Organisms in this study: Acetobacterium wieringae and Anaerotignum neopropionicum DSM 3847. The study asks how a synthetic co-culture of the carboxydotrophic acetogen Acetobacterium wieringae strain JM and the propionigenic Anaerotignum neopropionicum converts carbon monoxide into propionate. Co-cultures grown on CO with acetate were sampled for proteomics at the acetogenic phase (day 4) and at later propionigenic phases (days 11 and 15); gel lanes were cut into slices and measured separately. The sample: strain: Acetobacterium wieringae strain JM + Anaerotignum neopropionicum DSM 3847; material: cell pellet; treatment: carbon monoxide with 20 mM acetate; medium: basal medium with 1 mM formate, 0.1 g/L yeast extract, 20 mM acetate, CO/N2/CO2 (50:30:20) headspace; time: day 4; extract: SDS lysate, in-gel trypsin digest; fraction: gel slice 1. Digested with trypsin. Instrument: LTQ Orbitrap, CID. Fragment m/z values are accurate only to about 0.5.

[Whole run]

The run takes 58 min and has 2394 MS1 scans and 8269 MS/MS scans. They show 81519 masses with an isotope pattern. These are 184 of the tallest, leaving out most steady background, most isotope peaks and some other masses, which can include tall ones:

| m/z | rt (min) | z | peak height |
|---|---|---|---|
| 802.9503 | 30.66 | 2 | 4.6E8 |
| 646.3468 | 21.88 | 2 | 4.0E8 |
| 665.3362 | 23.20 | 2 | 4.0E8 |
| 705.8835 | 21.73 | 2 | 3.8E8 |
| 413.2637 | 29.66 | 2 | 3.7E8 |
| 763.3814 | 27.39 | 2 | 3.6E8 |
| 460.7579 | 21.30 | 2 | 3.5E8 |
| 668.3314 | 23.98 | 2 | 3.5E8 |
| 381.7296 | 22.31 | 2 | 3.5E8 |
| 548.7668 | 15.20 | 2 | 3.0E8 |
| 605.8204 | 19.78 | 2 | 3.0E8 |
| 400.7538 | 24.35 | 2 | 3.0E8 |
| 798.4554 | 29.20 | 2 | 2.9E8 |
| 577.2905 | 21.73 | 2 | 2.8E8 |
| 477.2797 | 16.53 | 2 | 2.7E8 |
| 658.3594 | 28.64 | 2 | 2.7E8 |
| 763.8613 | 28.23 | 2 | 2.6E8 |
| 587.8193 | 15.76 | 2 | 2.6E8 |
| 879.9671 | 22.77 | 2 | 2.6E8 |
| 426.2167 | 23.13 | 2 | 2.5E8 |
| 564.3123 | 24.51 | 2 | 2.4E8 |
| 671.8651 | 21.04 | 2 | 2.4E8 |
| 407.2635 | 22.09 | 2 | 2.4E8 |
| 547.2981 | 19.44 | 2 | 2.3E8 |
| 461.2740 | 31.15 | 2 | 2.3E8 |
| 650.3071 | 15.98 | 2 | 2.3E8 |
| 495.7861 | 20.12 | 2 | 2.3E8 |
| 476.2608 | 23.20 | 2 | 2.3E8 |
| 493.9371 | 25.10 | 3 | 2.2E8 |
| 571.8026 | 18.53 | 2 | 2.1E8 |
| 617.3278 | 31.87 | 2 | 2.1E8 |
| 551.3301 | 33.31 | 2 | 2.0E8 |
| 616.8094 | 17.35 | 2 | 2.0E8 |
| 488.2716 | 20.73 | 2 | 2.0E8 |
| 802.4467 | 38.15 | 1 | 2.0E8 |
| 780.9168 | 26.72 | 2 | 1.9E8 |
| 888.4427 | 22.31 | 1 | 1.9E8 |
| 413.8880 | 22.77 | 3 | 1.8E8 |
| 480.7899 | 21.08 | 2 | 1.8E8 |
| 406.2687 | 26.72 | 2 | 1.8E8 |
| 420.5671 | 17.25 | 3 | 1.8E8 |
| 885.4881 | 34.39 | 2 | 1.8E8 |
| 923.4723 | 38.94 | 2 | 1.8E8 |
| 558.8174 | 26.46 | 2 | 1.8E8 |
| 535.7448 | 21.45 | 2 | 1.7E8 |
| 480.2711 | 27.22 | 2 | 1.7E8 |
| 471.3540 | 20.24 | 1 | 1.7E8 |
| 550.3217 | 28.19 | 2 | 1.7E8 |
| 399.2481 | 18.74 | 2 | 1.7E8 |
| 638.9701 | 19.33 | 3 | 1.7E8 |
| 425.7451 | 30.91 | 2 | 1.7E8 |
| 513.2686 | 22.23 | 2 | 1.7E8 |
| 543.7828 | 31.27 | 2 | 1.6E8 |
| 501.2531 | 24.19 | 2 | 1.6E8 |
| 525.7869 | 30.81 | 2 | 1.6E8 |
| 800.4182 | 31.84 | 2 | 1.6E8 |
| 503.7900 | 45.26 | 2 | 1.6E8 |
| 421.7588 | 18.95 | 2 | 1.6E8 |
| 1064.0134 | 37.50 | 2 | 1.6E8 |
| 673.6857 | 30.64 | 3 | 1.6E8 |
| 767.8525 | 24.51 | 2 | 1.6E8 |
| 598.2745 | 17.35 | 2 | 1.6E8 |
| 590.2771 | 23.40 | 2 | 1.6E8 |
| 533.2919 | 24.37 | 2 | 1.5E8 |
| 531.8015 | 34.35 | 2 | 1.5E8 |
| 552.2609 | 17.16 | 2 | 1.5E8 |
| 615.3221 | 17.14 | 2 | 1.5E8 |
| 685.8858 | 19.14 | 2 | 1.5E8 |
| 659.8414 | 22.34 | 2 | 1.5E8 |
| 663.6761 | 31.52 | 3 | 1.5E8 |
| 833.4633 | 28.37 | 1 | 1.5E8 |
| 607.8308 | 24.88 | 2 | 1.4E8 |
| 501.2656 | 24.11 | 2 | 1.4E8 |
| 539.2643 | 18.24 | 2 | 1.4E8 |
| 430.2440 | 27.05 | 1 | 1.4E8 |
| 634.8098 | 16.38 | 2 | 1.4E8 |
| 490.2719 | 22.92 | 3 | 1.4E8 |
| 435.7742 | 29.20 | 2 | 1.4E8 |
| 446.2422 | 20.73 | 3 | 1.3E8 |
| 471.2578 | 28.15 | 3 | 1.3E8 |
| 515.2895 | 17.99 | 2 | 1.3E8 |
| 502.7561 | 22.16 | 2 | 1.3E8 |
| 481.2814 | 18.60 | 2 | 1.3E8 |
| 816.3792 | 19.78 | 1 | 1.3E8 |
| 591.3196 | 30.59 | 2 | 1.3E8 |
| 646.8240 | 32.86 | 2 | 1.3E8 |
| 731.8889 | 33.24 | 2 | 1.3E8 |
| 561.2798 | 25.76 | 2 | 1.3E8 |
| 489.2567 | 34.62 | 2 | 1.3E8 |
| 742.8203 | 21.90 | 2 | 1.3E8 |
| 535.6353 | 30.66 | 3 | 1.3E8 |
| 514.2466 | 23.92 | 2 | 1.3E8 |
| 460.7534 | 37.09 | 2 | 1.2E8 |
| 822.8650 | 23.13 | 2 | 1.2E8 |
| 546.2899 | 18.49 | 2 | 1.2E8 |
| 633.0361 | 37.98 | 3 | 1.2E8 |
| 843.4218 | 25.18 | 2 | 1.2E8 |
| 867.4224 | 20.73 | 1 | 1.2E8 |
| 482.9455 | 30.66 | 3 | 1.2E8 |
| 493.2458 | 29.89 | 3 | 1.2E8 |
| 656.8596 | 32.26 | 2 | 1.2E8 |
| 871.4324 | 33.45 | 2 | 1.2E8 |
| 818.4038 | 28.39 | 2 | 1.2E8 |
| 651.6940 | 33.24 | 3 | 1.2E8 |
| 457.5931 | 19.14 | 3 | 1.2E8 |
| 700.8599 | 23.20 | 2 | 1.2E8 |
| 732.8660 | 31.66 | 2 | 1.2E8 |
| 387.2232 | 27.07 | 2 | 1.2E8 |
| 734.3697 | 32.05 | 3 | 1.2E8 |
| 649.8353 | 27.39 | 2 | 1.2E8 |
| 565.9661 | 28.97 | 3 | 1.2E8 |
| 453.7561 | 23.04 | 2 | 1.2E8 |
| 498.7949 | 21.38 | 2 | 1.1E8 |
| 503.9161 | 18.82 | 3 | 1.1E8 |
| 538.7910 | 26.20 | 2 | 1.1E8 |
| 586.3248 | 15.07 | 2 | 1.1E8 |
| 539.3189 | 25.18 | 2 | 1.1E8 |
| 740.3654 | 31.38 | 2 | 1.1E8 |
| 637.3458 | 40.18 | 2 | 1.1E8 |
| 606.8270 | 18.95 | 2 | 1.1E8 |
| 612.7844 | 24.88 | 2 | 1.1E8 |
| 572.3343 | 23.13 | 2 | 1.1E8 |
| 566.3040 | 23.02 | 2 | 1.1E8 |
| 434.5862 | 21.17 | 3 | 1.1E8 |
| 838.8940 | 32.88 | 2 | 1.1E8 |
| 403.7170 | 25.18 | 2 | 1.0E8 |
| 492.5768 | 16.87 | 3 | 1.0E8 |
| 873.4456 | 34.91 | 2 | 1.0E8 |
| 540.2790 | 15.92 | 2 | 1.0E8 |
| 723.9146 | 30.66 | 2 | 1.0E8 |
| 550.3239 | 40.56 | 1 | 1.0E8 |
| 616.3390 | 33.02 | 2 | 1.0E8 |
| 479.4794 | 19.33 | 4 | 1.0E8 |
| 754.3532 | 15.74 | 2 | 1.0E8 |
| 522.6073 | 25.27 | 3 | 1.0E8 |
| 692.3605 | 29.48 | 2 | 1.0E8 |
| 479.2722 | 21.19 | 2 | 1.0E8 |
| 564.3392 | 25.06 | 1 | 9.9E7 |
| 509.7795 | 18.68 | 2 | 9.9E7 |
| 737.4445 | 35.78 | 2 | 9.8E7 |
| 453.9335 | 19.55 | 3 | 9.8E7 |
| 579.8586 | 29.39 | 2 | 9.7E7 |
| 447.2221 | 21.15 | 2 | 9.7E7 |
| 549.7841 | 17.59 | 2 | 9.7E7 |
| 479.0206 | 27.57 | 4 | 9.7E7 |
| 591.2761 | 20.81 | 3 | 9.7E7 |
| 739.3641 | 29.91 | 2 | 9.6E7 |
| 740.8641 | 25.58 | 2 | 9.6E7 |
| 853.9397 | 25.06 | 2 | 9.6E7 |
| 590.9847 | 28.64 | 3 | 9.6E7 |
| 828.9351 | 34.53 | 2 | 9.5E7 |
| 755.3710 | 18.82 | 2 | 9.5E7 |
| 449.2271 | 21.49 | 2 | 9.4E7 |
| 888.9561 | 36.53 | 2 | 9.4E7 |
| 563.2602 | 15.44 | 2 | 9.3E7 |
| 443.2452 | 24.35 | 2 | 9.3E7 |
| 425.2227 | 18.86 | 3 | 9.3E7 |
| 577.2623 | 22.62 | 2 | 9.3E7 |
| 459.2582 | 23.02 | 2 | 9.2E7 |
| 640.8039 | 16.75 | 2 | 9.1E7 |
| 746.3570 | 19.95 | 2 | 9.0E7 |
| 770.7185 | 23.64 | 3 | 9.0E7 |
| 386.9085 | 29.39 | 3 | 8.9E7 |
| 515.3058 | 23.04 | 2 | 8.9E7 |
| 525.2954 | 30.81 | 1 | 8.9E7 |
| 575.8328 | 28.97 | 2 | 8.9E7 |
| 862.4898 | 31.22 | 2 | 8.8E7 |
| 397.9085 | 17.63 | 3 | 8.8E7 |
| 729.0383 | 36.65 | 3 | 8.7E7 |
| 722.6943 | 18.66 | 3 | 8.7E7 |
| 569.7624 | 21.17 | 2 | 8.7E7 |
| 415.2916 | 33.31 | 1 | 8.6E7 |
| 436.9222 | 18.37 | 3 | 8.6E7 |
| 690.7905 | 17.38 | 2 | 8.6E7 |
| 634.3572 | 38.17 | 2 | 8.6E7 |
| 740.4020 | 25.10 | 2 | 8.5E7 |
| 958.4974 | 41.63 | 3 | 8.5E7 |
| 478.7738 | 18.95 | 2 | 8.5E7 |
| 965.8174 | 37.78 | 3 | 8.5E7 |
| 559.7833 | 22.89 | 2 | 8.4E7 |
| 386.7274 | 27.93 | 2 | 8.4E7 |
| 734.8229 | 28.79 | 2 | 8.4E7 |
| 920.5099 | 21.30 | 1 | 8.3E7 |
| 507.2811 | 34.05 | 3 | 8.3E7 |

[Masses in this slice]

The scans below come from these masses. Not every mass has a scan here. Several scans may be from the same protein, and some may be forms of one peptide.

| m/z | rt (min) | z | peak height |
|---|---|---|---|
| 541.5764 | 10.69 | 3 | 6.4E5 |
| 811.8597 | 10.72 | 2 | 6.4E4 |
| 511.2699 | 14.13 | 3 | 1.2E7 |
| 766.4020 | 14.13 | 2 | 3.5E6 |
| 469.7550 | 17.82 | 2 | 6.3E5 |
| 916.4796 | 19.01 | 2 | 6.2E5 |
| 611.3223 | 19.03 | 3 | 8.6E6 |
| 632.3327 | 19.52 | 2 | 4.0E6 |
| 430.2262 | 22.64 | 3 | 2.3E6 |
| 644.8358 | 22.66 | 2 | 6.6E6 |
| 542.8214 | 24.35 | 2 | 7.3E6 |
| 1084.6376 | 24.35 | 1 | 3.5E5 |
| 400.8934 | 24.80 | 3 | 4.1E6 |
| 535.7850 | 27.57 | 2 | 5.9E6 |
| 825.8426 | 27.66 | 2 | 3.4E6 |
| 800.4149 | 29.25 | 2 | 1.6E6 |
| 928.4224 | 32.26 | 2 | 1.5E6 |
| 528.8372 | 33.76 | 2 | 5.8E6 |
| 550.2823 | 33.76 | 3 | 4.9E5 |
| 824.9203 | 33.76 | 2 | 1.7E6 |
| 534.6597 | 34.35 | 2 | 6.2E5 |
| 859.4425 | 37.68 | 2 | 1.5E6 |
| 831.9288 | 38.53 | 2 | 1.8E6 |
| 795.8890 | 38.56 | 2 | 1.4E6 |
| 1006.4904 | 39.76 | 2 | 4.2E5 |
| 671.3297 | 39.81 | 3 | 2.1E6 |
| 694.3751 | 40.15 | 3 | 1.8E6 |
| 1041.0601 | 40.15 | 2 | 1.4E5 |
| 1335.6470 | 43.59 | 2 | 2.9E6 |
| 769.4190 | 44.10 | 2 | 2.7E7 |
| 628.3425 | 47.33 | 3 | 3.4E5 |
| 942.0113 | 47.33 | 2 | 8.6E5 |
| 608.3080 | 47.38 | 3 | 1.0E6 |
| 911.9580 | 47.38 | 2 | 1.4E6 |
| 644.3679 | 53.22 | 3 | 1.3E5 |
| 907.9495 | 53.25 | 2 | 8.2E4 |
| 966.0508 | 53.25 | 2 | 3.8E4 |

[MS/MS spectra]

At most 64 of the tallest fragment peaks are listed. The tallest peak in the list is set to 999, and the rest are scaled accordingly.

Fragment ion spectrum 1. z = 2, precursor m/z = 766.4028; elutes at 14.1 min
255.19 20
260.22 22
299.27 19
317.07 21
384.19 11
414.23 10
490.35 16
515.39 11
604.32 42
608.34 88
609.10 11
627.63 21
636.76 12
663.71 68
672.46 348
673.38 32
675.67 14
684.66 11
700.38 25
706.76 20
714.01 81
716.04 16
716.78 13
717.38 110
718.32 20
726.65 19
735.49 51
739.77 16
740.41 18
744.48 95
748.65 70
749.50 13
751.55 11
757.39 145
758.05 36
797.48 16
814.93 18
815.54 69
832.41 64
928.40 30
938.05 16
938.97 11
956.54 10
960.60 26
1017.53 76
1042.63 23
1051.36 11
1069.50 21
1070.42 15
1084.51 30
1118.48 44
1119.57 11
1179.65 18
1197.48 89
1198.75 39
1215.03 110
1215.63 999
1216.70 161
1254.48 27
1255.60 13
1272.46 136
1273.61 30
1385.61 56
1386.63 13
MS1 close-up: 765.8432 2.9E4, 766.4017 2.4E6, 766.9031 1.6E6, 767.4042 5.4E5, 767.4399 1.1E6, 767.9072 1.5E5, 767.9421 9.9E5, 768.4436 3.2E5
Peptide call: TSKPTGQDINTEIK (0.99)
From: Leucine-rich repeat protein (FXB42_07880, A0A5D0WNV2)
Peak labels: 260.22 (y2 +IK), 604.32 (y5 +NTE), 717.38 (y6 +I), 832.41 (y7 +D), 960.60 (y8 +Q), 1017.53 (y9 +G), 1118.48 (y10 +T), 1215.63 (y11 +P), 608.34 (y11(2+)), 672.46 (y12(2+) +K), 317.07 (b3 +TSK), 928.40 (b9), 1042.63 (b10 +N), 1272.46 (b12 +TE), 1385.61 (b13 +I), 1197.48 (y11-18), 1254.48 (b12-18), 757.39 (prec-18(2+)), 718.32 (y6 M+1), 1119.57 (y10 M+1), 1216.70 (y11 M+1), 1273.61 (b12 M+1), 1386.63 (b13 M+1)

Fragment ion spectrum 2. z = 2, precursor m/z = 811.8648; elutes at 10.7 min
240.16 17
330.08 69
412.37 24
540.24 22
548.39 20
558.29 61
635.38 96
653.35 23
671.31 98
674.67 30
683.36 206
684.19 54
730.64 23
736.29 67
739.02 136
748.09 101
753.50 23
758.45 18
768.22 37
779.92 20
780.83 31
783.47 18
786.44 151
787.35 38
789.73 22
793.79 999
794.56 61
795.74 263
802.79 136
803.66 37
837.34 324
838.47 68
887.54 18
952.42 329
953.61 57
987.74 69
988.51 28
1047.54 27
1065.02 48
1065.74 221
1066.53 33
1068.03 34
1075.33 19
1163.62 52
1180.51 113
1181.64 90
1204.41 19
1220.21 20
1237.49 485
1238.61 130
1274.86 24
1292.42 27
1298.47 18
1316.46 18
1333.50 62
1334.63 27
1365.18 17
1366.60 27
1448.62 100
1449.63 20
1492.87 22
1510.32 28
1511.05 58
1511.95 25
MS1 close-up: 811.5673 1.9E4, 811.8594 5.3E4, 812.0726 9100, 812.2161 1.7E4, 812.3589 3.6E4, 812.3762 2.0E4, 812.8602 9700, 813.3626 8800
Peptide call: GAEKGDLDTTSEEDR (0.99)
From: Leucine-rich repeat protein (FXB42_07880, A0A5D0WNV2)
Peak labels: 635.38 (y5), 736.29 (y6 +T), 837.34 (y7 +T), 952.42 (y8 +D), 1180.51 (y10 +DL), 1237.49 (y11 +G), 683.36 (y12(2+) +K), 748.09 (y13(2+) +E), 558.29 (b6), 671.31 (b7 +L), 786.44 (b8 +D), 988.51 (b10 +TT), 1333.50 (b13 +SEE), 1448.62 (b14 +D), 1163.62 (y10-17), 739.02 (y13-18(2+)), 240.16 (b3-18), 540.24 (b6-18), 653.35 (b7-18), 802.79 (prec-18(2+)), 787.35 (b8 M+1), 838.47 (y7 M+1), 953.61 (y8 M+1), 1181.64 (y10 M+1), 1238.61 (y11 M+1), 1334.63 (b13 M+1), 1449.63 (b14 M+1)

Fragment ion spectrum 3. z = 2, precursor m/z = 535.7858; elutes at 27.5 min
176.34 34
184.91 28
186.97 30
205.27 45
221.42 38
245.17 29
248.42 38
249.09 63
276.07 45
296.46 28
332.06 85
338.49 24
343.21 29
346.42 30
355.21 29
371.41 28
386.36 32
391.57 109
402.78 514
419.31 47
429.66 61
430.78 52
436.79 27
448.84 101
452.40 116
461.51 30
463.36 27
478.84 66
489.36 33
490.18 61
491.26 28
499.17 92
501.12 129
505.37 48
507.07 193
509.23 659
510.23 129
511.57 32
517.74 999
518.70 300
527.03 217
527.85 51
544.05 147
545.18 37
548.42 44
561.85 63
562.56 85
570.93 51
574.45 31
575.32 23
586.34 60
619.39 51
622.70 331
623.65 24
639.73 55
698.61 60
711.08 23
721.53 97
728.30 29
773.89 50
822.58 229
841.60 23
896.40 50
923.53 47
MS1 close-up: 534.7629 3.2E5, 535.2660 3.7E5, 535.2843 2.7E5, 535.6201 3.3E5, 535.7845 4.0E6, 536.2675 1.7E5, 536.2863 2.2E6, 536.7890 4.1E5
Peptide call: FTTVLGNYR (0.99)
From: Citrate synthase (FXB42_05570, A0A5D0WTP2)
Peak labels: 338.49 (y2 +YR), 452.40 (y3 +N), 509.23 (y4 +G), 622.70 (y5 +L), 721.53 (y6 +V), 822.58 (y7 +T), 923.53 (y8 +T), 249.09 (b2 +FT), 562.56 (b5 +TVL), 619.39 (b6 +G), 332.06 (b3-18), 527.03 (prec-18(2+)), 510.23 (y4 M+1), 623.65 (y5 M+1)

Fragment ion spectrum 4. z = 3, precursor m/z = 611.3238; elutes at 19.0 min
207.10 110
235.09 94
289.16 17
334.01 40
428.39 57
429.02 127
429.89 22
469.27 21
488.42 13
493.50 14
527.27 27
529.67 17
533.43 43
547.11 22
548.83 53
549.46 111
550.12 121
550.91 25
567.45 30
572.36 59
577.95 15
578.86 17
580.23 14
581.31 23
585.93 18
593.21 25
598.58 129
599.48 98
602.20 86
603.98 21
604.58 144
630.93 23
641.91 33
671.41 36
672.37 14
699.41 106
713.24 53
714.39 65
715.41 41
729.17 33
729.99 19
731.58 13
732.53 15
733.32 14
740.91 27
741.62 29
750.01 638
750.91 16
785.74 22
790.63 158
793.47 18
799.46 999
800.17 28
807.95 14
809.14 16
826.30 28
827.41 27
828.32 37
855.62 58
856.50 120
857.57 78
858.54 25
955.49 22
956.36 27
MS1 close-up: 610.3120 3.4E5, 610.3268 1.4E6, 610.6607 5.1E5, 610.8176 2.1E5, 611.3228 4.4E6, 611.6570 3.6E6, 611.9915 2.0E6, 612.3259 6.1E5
Peptide call: SFVTDKPSGQNVNTPIK (0.99)
From: Leucine-rich repeat protein (FXB42_07880, A0A5D0WNV2)
Peak labels: 671.41 (y6), 641.91 (y12(2+)), 699.41 (y13(2+) +D), 750.01 (y14(2+) +T), 799.46 (y15(2+) +V), 235.09 (b2 +SF), 334.01 (b3 +V), 550.12 (b5 +TD), 581.31 (b11(2+)), 630.93 (b12(2+) +V), 790.63 (y15-18(2+)), 207.10 (a2), 672.37 (y6 M+1)

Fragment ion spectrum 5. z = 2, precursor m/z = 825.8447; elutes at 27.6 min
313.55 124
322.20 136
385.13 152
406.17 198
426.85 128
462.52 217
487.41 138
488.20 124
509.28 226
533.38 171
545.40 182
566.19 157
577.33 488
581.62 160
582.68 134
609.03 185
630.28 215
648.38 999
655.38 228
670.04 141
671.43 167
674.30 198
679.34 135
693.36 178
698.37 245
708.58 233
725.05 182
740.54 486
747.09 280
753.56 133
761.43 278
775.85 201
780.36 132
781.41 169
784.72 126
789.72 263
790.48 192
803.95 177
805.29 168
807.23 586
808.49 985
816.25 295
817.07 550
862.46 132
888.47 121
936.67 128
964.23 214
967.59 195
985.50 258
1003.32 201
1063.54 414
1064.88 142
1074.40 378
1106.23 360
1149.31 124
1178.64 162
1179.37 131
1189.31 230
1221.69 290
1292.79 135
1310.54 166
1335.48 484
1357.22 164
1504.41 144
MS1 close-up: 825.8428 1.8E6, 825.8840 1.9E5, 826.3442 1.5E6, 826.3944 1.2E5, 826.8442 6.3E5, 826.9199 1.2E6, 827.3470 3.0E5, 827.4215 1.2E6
Peptide call: DSLNDEDDVADWEK (0.99)
From: Leucine-rich repeat protein (FXB42_07880, A0A5D0WNV2)
Peak labels: 577.33 (y4), 648.38 (y5 +A), 862.46 (y7 +DV), 1106.23 (y9 +ED), 1221.69 (y10 +D), 1335.48 (y11 +N), 725.05 (y12(2+) +L), 674.30 (b6), 1003.32 (b9 +DDV), 1074.40 (b10 +A), 1189.31 (b11 +D), 1504.41 (b13 +WE), 630.28 (y5-18), 985.50 (b9-18), 817.07 (prec-18(2+))

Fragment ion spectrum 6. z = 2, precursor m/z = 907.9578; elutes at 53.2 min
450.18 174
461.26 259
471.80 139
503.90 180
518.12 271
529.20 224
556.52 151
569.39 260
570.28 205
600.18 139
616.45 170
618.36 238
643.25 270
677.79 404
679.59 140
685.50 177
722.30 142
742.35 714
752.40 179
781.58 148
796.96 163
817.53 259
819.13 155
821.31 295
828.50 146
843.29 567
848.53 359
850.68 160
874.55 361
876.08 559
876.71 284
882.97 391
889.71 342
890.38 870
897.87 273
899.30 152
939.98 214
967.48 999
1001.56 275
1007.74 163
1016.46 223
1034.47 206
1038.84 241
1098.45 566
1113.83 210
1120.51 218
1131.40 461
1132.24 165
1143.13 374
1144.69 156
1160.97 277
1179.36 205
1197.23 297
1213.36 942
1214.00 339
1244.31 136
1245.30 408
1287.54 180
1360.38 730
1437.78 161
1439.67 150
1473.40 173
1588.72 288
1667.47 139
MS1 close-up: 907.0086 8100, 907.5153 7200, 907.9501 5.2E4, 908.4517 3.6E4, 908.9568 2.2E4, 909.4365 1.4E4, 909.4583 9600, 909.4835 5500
Peptide call: LLDIFDMGEYADTLAK (0.90)
From: ABC transporter ATP-binding protein (lptB_2, A0A1F2PH66)
Peak labels: 618.36 (y6), 781.58 (y7 +Y), 967.48 (y9 +GE), 1098.45 (y10 +M), 1213.36 (y11 +D), 1360.38 (y12 +F), 1588.72 (y14 +DI), 848.53 (b7), 1034.47 (b9 +GE), 529.20 (y5-18), 1016.46 (b9-18), 1179.36 (b10-18)

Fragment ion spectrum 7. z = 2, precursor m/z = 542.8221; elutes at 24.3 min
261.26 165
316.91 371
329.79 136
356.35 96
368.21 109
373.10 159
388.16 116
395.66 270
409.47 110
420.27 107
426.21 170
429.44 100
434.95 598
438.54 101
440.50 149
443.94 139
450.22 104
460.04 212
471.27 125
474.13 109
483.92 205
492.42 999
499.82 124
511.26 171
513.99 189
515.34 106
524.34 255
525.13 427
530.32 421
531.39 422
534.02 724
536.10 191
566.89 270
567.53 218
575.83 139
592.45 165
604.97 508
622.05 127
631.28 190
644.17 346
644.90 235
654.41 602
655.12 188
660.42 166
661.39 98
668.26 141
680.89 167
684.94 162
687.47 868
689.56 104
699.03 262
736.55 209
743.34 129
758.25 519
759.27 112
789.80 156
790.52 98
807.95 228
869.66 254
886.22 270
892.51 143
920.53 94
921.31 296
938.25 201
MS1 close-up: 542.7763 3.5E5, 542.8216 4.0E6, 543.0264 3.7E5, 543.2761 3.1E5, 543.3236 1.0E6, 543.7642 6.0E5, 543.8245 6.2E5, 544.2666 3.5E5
Peptide call: TPQNIGTLIK (0.98)
From: Leucine-rich repeat protein (FXB42_07880, A0A5D0WNV2)
Peak labels: 373.10 (y3 +LIK), 474.13 (y4 +T), 531.39 (y5 +G), 644.17 (y6 +I), 758.25 (y7 +N), 886.22 (y8 +Q), 492.42 (y9(2+) +P), 938.25 (b9), 536.10 (b5-18), 921.31 (b9-17), 534.02 (prec-18(2+)), 759.27 (y7 M+1)

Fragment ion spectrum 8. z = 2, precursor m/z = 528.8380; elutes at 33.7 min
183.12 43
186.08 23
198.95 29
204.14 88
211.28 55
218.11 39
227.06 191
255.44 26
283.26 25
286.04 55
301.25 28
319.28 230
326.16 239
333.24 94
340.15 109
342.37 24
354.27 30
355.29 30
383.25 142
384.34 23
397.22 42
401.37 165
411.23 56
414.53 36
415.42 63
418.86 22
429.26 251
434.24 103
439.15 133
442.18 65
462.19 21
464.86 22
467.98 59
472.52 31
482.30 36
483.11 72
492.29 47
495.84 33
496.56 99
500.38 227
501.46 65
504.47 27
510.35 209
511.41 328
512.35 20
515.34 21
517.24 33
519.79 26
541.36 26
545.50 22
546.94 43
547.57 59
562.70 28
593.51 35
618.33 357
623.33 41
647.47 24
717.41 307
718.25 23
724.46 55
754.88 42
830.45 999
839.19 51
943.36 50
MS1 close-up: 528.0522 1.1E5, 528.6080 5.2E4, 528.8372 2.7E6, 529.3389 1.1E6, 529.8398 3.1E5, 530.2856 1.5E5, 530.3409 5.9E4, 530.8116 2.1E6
Peptide call: ILLVAITDAK (0.99)
From: Leucine-rich repeat protein (FXB42_07880, A0A5D0WNV2)
Peak labels: 218.11 (y2 +AK), 333.24 (y3 +D), 434.24 (y4 +T), 618.33 (y6 +AI), 717.41 (y7 +V), 830.45 (y8 +L), 227.06 (b2 +IL), 340.15 (b3 +L), 439.15 (b4 +V), 510.35 (b5 +A), 623.33 (b6 +I), 724.46 (b7 +T), 492.29 (b5-18), 411.23 (a4), 718.25 (y7 M+1)

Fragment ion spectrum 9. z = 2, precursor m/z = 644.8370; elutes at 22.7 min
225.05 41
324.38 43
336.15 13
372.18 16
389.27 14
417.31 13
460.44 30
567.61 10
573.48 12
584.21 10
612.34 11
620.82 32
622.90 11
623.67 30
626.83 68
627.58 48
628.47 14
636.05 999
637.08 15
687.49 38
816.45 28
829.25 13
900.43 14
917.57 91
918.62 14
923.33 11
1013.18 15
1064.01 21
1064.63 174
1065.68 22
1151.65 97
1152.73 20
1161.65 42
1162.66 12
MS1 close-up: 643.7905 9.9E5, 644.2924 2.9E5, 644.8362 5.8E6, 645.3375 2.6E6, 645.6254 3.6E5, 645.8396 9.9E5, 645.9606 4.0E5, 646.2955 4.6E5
Peptide call: HSFTENIALTR (0.99)
From: Class II fructose-1,6-bisphosphate aldolase (fba_2, A0A1F2PFC1)
Peak labels: 389.27 (y3 +LTR), 460.44 (y4 +A), 687.49 (y6 +NI), 816.45 (y7 +E), 917.57 (y8 +T), 1064.63 (y9 +F), 1151.65 (y10 +S), 225.05 (b2 +HS), 636.05 (prec-18(2+)), 918.62 (y8 M+1), 1065.68 (y9 M+1), 1152.73 (y10 M+1)

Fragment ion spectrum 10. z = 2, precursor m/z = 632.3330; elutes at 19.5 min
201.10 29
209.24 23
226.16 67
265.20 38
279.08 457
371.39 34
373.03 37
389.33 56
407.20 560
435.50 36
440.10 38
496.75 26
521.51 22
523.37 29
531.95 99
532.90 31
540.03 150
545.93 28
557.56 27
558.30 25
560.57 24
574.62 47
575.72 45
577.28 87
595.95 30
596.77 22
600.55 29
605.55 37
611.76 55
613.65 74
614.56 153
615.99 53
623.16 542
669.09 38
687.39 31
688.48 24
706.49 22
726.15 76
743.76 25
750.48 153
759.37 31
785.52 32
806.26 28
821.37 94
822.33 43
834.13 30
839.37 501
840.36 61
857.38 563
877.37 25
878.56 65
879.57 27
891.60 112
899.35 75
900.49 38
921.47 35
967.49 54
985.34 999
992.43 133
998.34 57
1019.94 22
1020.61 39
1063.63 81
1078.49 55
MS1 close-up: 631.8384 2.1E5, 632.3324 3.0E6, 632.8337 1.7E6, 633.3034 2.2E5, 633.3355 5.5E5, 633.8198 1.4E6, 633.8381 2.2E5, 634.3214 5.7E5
Peptide call: LSATGQEGIKPY (0.99)
From: Leucine-rich repeat protein (FXB42_07880, A0A5D0WNV2)
Peak labels: 279.08 (y2 +PY), 407.20 (y3 +K), 577.28 (y5 +GI), 891.60 (y8 +GQE), 992.43 (y9 +T), 496.75 (y9(2+)), 1063.63 (y10 +A), 201.10 (b2 +LS), 558.30 (b6), 687.39 (b7 +E), 857.38 (b9 +GI), 985.34 (b10 +K), 839.37 (b9-18), 967.49 (b10-18), 623.16 (prec-18(2+))

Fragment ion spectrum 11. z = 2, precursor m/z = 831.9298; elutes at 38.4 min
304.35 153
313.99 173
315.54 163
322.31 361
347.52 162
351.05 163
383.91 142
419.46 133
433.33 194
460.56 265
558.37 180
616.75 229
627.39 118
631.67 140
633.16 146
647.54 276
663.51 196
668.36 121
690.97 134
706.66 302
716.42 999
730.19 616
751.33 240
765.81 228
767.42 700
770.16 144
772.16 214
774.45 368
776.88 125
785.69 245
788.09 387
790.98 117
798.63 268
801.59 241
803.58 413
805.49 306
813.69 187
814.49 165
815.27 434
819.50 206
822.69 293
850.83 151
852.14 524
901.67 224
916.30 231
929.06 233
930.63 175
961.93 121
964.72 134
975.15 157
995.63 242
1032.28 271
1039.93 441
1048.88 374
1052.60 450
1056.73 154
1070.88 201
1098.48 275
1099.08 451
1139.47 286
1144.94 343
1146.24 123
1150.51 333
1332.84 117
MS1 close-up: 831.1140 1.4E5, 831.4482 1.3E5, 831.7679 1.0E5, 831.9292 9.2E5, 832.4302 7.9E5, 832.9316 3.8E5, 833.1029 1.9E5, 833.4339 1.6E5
Peptide call: no reliable match

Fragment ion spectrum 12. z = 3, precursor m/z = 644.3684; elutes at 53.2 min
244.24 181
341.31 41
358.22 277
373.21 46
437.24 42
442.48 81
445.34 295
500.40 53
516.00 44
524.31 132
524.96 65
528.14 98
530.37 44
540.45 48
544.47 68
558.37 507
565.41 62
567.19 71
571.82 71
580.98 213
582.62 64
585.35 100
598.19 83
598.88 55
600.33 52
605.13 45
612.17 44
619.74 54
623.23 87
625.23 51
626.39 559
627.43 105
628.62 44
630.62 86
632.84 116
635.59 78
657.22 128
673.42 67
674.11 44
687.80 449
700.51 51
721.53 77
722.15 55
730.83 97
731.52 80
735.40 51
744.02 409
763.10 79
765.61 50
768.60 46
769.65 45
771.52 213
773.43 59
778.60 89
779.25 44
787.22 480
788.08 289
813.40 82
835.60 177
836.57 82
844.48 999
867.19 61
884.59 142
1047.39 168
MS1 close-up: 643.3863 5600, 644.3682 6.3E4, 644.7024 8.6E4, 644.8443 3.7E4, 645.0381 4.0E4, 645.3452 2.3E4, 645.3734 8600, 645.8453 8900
Peptide call: TEIKDIIAYLNVLSNPK (0.99)
From: ATP-dependent DNA helicase (pcrA, A0A1F2PFJ7)
Peak labels: 244.24 (y2 +PK), 358.22 (y3 +N), 445.34 (y4 +S), 558.37 (y5 +L), 771.52 (y7 +NV), 730.83 (y13(2+)), 700.51 (b6), 813.40 (b7 +I), 580.98 (b10(2+) +AYL), 687.80 (b12(2+) +NV), 744.02 (b13(2+) +L), 787.22 (b14(2+) +S), 844.48 (b15(2+) +N), 341.31 (y3-17), 540.45 (y5-18), 778.60 (b14-18(2+)), 835.60 (b15-18(2+)), 524.31 (y9(2+) or b9(2+)), 884.59 (y8 or b8)

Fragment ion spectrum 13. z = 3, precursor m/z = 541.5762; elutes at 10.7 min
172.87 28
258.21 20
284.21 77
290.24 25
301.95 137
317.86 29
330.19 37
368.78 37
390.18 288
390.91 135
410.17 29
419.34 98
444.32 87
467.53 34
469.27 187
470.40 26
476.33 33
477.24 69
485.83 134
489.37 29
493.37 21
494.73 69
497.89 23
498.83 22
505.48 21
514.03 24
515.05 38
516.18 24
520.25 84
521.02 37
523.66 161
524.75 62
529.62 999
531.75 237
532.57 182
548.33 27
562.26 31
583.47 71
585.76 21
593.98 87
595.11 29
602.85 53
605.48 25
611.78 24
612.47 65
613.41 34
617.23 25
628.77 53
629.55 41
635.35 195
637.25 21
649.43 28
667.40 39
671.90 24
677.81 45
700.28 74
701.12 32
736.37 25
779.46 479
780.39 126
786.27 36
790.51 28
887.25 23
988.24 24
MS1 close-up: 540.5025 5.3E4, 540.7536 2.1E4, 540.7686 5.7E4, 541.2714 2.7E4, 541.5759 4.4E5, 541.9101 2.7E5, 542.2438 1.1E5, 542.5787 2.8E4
The same neutral mass as scan 2, at another charge and at about the same time. The peaks in common include scan 2's b8, y5 and y6.
Peptide call: GAEKGDLDTTSEEDR (0.99)
From: Leucine-rich repeat protein (FXB42_07880, A0A5D0WNV2)
Peak labels: 290.24 (y2 +DR), 548.33 (y4 +EE), 635.35 (y5 +S), 736.37 (y6 +T), 258.21 (b3 +GAE), 786.27 (b8), 444.32 (b9(2+) +T), 494.73 (b10(2+) +T), 602.85 (b12(2+) +SE), 667.40 (b13(2+) +E), 617.23 (y5-18), 485.83 (b10-18(2+)), 593.98 (b12-18(2+)), 419.34 (y3 or y7(2+)), 529.62 (b11-18(2+) or b11-17(2+))

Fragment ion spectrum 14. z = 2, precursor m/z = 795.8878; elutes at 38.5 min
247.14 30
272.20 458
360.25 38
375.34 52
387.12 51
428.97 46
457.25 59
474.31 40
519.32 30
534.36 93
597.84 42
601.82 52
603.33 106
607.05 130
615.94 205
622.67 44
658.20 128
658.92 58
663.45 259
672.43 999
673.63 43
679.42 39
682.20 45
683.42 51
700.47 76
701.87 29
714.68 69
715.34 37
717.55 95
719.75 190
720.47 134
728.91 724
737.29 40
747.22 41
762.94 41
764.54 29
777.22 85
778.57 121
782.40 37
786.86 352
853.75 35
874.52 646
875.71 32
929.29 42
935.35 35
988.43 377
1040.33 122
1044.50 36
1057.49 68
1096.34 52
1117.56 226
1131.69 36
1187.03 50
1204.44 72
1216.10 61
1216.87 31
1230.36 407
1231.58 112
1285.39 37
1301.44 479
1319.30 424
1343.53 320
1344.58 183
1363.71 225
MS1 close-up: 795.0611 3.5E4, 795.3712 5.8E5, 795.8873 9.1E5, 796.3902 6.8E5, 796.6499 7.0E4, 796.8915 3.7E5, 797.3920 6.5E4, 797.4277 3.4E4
Peptide call: QVFVENPGWFDPR (0.99)
From: Class II fructose-1,6-bisphosphate aldolase (fba_2, A0A1F2PFC1)
Peak labels: 272.20 (y2 +PR), 387.12 (y3 +D), 534.36 (y4 +F), 720.47 (y5 +W), 874.52 (y7 +PG), 988.43 (y8 +N), 1117.56 (y9 +E), 1363.71 (y11 +FV), 375.34 (b3 +QVF), 474.31 (b4 +V), 603.33 (b5 +E), 717.55 (b6 +N), 1057.49 (b9 +PGW), 457.25 (b4-17), 700.47 (b6-17), 786.86 (prec-18(2+)), 875.71 (y7 M+1)

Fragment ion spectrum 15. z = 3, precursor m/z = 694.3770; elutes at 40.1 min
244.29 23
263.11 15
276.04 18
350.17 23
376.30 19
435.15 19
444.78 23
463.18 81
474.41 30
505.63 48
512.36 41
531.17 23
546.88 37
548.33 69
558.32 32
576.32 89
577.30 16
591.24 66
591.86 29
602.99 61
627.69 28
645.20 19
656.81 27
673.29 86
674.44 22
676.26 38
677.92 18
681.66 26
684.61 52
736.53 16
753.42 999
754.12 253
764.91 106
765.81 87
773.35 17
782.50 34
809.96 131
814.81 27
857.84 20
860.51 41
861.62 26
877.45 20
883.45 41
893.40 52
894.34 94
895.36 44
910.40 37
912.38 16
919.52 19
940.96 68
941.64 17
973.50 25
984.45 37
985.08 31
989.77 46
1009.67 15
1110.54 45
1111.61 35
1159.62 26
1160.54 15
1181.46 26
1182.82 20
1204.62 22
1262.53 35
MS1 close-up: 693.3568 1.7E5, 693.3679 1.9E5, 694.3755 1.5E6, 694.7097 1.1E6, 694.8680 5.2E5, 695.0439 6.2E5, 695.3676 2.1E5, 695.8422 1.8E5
Peptide call: ISDM(ox)LPGFPLVLHGASSVPK (0.99)
From: Class II fructose-1,6-bisphosphate aldolase (fba_2, A0A1F2PFC1)
Peak labels: 244.29 (y2 +PK), 782.50 (y8), 1204.62 (y12), 602.99 (y12(2+)), 753.42 (y15(2+) +PGF), 809.96 (y16(2+) +L), 883.45 (y17(2+) +M(ox)), 940.96 (y18(2+) +D), 984.45 (y19(2+) +S), 463.18 (b4), 576.32 (b5 +L), 673.29 (b6 +P), 558.32 (b5-18), 577.30 (b5 M+1), 674.44 (b6 M+1)

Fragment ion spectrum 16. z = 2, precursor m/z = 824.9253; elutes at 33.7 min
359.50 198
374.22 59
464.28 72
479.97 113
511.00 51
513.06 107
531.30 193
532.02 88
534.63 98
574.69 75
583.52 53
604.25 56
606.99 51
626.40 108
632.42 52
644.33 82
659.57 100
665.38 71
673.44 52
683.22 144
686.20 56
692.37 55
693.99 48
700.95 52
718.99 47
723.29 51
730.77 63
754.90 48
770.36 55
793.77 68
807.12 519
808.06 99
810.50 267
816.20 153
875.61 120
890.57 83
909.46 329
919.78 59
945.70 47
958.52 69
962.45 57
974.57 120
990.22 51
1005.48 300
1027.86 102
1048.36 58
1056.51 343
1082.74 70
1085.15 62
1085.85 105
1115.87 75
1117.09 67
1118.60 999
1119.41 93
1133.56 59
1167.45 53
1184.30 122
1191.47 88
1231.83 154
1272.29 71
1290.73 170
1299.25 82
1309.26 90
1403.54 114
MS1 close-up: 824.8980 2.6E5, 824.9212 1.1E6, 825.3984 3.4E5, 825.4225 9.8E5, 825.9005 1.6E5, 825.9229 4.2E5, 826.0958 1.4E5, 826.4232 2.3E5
Peptide call: STQTILDC(cam)ANSVIAR (0.99)
From: ATP-dependent DNA helicase (pcrA, A0A1F2PFJ7)
Peak labels: 359.50 (y3 +IAR), 659.57 (y6 +NSV), 890.57 (y8 +C(cam)A), 1005.48 (y9 +D), 1118.60 (y10 +L), 1231.83 (y11 +I), 531.30 (b5), 644.33 (b6 +L), 1191.47 (b11), 1290.73 (b12 +V), 1403.54 (b13 +I), 626.40 (b6-18), 962.45 (a9), 816.20 (prec-18(2+)), 1119.41 (y10 M+1)

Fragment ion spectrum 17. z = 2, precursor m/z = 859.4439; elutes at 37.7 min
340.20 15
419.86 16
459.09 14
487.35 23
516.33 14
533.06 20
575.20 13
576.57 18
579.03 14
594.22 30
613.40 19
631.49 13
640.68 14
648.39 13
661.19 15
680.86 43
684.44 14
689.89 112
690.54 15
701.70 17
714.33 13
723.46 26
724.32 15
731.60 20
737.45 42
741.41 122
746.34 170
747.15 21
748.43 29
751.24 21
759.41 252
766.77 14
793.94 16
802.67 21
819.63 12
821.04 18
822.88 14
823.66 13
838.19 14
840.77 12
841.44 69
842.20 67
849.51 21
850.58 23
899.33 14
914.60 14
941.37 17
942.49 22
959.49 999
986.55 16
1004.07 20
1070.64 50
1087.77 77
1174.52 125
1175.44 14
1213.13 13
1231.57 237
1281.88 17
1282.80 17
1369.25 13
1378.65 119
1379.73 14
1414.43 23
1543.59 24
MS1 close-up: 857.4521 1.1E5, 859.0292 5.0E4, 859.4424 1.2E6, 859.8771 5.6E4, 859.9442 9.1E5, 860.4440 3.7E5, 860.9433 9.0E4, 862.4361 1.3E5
Peptide call: LLLFGSQPNSDELER (0.99)
From: Citrate synthase (FXB42_05570, A0A5D0WTP2)
Peak labels: 748.43 (y6), 959.49 (y8 +PN), 1174.52 (y10 +SQ), 1231.57 (y11 +G), 1378.65 (y12 +F), 689.89 (y12(2+)), 746.34 (y13(2+) +L), 487.35 (b4), 759.41 (b7 +GSQ), 1070.64 (y9-17), 680.86 (y12-18(2+)), 737.45 (y13-18(2+)), 741.41 (b7-18), 731.60 (a7), 850.58 (prec-18(2+)), 1175.44 (y10 M+1), 1379.73 (y12 M+1)

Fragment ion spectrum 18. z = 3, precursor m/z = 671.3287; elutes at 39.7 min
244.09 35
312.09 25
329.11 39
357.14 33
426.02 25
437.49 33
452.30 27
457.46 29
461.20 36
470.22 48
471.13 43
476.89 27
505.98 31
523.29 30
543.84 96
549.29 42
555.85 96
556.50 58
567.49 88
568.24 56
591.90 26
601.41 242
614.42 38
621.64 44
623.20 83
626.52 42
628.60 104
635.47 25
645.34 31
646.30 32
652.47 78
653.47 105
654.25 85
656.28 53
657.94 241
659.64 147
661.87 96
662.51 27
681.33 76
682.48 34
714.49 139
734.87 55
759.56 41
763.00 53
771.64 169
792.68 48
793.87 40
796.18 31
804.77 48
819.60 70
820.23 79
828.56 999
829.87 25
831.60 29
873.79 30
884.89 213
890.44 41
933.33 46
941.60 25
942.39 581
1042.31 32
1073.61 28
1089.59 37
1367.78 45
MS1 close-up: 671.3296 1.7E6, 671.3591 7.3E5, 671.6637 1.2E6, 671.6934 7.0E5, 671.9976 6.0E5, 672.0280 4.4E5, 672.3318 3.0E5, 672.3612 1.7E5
Peptide call: GADINNILDFEKDYASAR (0.99)
From: ATP-dependent DNA helicase (pcrA, A0A1F2PFJ7)
Peak labels: 567.49 (y5), 543.84 (y9(2+)), 601.41 (y10(2+) +D), 657.94 (y11(2+) +L), 771.64 (y13(2+) +NI), 828.56 (y14(2+) +N), 884.89 (y15(2+) +I), 942.39 (y16(2+) +D), 628.60 (y16(3+)), 244.09 (b3 +GAD), 357.14 (b4 +I), 1073.61 (b10), 549.29 (y5-18), 568.24 (b6-17), 681.33 (b7-17), 714.49 (y12(2+) or b13-18(2+))

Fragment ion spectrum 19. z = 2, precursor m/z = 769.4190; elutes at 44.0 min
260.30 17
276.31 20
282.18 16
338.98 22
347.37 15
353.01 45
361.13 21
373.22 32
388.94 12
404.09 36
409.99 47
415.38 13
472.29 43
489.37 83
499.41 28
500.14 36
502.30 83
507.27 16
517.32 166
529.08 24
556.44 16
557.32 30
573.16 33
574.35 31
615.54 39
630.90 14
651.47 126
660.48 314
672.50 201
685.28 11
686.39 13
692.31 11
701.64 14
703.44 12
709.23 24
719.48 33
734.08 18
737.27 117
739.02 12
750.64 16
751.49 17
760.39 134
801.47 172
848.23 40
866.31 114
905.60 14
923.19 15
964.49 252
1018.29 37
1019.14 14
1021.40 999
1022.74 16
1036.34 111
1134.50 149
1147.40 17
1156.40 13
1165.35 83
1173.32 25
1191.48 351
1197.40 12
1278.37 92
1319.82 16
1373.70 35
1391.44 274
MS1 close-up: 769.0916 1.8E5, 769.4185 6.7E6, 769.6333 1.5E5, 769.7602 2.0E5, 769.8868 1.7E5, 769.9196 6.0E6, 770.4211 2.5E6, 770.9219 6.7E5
Peptide call: no confident match

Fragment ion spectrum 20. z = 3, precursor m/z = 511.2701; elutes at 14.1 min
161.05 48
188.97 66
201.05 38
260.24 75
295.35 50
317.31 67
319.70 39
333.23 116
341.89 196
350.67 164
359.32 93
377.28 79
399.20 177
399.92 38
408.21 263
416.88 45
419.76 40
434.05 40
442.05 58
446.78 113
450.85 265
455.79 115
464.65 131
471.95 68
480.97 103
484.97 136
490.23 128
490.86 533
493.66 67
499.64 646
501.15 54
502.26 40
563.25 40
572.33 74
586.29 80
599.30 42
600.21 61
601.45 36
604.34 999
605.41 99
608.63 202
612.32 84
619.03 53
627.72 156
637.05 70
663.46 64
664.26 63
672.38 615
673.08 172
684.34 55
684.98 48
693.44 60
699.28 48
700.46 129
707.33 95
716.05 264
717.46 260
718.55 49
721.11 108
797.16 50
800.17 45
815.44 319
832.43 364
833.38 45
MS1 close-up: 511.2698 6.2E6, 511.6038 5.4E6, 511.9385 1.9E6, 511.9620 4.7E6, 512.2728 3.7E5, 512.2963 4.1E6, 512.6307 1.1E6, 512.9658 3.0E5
Same neutral mass as scan 1, in a different charge state and at about the same time. Recurring here: scan 1's b3, y2, y5, y6, y7, y11(2+) and y12(2+).
Peptide call: TSKPTGQDINTEIK (0.99)
From: Leucine-rich repeat protein (FXB42_07880, A0A5D0WNV2)
Peak labels: 260.24 (y2 +IK), 490.23 (y4 +TE), 604.34 (y5 +N), 717.46 (y6 +I), 359.32 (y6(2+)), 832.43 (y7 +D), 416.88 (y7(2+)), 480.97 (y8(2+) +Q), 608.63 (y11(2+) +PTG), 672.38 (y12(2+) +K), 716.05 (y13(2+) +S), 317.31 (b3 +TSK), 350.67 (b7(2+)), 815.44 (b8 +D), 464.65 (b9(2+) +I), 693.44 (b13(2+)), 586.29 (y5-18), 341.89 (b7-18(2+)), 399.20 (b8-18(2+)), 455.79 (b9-18(2+)), 161.05 (a2), 700.46 (b7 or y6-17), 605.41 (y5 M+1), 718.55 (y6 M+1), 833.38 (y7 M+1)

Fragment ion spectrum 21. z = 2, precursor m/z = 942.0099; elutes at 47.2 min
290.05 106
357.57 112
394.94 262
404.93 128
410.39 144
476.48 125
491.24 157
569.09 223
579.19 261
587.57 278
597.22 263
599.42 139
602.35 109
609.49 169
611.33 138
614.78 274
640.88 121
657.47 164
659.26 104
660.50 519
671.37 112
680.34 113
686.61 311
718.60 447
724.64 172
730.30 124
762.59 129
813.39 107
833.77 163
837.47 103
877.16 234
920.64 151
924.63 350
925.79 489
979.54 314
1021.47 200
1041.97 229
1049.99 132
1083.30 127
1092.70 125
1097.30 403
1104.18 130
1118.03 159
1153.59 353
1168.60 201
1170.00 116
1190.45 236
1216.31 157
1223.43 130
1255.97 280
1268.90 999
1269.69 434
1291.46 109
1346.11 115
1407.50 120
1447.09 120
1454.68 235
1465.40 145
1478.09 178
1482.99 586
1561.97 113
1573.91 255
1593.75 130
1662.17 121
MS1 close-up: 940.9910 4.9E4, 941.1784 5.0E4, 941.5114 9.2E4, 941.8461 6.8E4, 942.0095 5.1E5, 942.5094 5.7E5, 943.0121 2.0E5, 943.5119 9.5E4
Peptide call: EAAETIDGPLLILAGAGSGK (0.90)
From: ATP-dependent DNA helicase (pcrA, A0A1F2PFJ7)
Peak labels: 476.48 (y6), 660.50 (y8 +LA), 1153.59 (y13), 1268.90 (y14 +D), 1482.99 (y16 +TI), 730.30 (b7), 597.22 (b6-18), 979.54 (b10-18), 1092.70 (b11-18)

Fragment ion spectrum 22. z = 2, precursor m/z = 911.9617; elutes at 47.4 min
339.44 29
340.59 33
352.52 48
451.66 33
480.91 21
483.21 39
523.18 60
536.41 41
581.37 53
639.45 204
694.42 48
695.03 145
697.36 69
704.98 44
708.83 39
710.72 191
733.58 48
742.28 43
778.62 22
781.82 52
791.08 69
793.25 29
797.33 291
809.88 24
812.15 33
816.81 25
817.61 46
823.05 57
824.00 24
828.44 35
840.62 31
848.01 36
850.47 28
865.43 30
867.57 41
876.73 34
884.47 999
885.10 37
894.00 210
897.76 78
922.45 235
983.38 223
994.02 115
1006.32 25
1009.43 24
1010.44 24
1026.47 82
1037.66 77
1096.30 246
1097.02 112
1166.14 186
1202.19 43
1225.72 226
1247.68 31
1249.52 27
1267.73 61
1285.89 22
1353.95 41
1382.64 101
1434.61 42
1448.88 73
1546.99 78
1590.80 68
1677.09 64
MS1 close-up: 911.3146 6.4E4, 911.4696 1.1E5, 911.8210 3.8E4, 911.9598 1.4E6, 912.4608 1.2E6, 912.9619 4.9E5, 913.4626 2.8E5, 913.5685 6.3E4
Peptide call: LENLQELVSSATDFEK (0.99)
From: ATP-dependent DNA helicase (pcrA, A0A1F2PFJ7)
Peak labels: 639.45 (y5), 797.33 (y7 +SA), 884.47 (y8 +S), 983.38 (y9 +V), 1225.72 (y11 +EL), 791.08 (y14(2+) +NLQ), 840.62 (b7), 1026.47 (b9 +VS), 1285.89 (b12 +SAT), 867.57 (y8-17), 1448.88 (y13-18), 339.44 (b3-18), 581.37 (b5-17), 922.45 (b8-17), 1267.73 (b12-18), 1382.64 (b13-18), 710.72 (y6 or b6-17)

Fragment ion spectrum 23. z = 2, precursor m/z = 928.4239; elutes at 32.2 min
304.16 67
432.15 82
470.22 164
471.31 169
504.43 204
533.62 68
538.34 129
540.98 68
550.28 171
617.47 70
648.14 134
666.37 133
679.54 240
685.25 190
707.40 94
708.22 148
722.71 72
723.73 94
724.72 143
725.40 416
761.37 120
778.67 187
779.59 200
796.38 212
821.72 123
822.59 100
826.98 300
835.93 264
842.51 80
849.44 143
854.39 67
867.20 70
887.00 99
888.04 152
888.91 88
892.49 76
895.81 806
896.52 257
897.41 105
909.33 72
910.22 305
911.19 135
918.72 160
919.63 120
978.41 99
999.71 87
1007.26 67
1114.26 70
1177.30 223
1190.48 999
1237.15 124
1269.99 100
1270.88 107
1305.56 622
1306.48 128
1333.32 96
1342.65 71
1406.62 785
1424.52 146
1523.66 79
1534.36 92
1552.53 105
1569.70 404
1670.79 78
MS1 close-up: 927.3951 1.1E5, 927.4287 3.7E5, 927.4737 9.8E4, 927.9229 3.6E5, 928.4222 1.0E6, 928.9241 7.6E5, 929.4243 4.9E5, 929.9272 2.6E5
Peptide call: NATYTDPDEAVEFVER (0.99)
From: Class II fructose-1,6-bisphosphate aldolase (fba_2, A0A1F2PFC1)
Peak labels: 304.16 (y2 +ER), 550.28 (y4 +FV), 849.44 (y7 +AVE), 978.41 (y8 +E), 1190.48 (y10 +PD), 1305.56 (y11 +D), 1406.62 (y12 +T), 1569.70 (y13 +Y), 1670.79 (y14 +T), 835.93 (y14(2+)), 666.37 (b6), 1007.26 (b9 +PDE), 761.37 (y6-17), 538.34 (y9-18(2+)), 826.98 (y14-18(2+)), 432.15 (b4-18), 648.14 (b6-18)

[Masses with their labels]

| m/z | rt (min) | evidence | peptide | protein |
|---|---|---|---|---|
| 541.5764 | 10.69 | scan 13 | GAEKGDLDTTSEEDR | Leucine-rich repeat protein (A0A5D0WNV2) |
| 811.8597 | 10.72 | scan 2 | GAEKGDLDTTSEEDR | Leucine-rich repeat protein (A0A5D0WNV2) |
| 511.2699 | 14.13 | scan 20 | TSKPTGQDINTEIK | Leucine-rich repeat protein (A0A5D0WNV2) |
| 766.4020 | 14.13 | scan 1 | TSKPTGQDINTEIK | Leucine-rich repeat protein (A0A5D0WNV2) |
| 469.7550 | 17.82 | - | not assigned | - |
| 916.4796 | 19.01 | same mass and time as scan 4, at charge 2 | SFVTDKPSGQNVNTPIK | Leucine-rich repeat protein (A0A5D0WNV2) |
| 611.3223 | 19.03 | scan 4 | SFVTDKPSGQNVNTPIK | Leucine-rich repeat protein (A0A5D0WNV2) |
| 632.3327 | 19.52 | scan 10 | LSATGQEGIKPY | Leucine-rich repeat protein (A0A5D0WNV2) |
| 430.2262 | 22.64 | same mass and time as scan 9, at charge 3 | HSFTENIALTR | Class II fructose-1,6-bisphosphate aldolase (A0A1F2PFC1) |
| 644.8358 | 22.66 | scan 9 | HSFTENIALTR | Class II fructose-1,6-bisphosphate aldolase (A0A1F2PFC1) |
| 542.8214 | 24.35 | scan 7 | TPQNIGTLIK | Leucine-rich repeat protein (A0A5D0WNV2) |
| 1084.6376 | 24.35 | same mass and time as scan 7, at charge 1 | TPQNIGTLIK | Leucine-rich repeat protein (A0A5D0WNV2) |
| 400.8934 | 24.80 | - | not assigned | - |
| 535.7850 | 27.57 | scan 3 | FTTVLGNYR | Citrate synthase (A0A5D0WTP2) |
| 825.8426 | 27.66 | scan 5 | DSLNDEDDVADWEK | Leucine-rich repeat protein (A0A5D0WNV2) |
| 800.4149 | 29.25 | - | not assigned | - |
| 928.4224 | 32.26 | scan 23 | NATYTDPDEAVEFVER | Class II fructose-1,6-bisphosphate aldolase (A0A1F2PFC1) |
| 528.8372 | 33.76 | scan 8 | ILLVAITDAK | Leucine-rich repeat protein (A0A5D0WNV2) |
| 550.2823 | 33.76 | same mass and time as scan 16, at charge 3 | STQTILDC(cam)ANSVIAR | pcrA |
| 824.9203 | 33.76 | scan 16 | STQTILDC(cam)ANSVIAR | pcrA |
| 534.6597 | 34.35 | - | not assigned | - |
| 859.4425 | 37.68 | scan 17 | LLLFGSQPNSDELER | Citrate synthase (A0A5D0WTP2) |
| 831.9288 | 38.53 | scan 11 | not assigned | - |
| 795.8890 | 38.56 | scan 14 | QVFVENPGWFDPR | Class II fructose-1,6-bisphosphate aldolase (A0A1F2PFC1) |
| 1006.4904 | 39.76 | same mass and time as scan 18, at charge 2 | GADINNILDFEKDYASAR | pcrA |
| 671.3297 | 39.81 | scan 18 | GADINNILDFEKDYASAR | pcrA |
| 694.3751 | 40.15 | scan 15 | ISDM(ox)LPGFPLVLHGASSVPK | Class II fructose-1,6-bisphosphate aldolase (A0A1F2PFC1) |
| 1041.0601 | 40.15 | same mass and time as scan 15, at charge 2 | ISDM(ox)LPGFPLVLHGASSVPK | Class II fructose-1,6-bisphosphate aldolase (A0A1F2PFC1) |
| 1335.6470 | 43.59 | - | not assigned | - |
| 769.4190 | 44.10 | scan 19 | not assigned | - |
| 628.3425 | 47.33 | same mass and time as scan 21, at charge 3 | EAAETIDGPLLILAGAGSGK | pcrA |
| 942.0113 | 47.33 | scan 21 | EAAETIDGPLLILAGAGSGK | pcrA |
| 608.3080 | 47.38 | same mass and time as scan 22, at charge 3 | LENLQELVSSATDFEK | pcrA |
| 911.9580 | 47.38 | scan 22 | LENLQELVSSATDFEK | pcrA |
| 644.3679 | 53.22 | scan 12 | TEIKDIIAYLNVLSNPK | pcrA |
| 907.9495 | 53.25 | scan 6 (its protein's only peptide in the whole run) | LLDIFDMGEYADTLAK | ABC transporter ATP-binding protein (A0A1F2PH66) (rests on one peptide) |
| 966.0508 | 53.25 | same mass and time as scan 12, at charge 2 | TEIKDIIAYLNVLSNPK | pcrA |

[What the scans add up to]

- Scans 1, 2, 4, 5, 7, 8, 10, 13 and 20: 7 peptides of Leucine-rich repeat protein (FXB42_07880, A0A5D0WNV2). These scans cover residues 771-787, 1371-1384, 1442-1451, 1510-1524, 1576-1585, 1606-1619 and 1792-1803 of its 1865 residues.
- Scans 3 and 17: 2 peptides of Citrate synthase (FXB42_05570, A0A5D0WTP2). These scans cover residues 103-126 of its 455 residues.
- Scans 9, 14, 15 and 23: 4 peptides of Class II fructose-1,6-bisphosphate aldolase (fba_2, A0A1F2PFC1). These scans cover residues 108-118, 151-166, 199-218 and 269-281 of its 309 residues.
- Scans 12, 16, 18, 21 and 22: 5 peptides of ATP-dependent DNA helicase (pcrA, A0A1F2PFJ7). These scans cover residues 13-32, 257-274, 284-298, 386-402 and 506-521 of its 735 residues.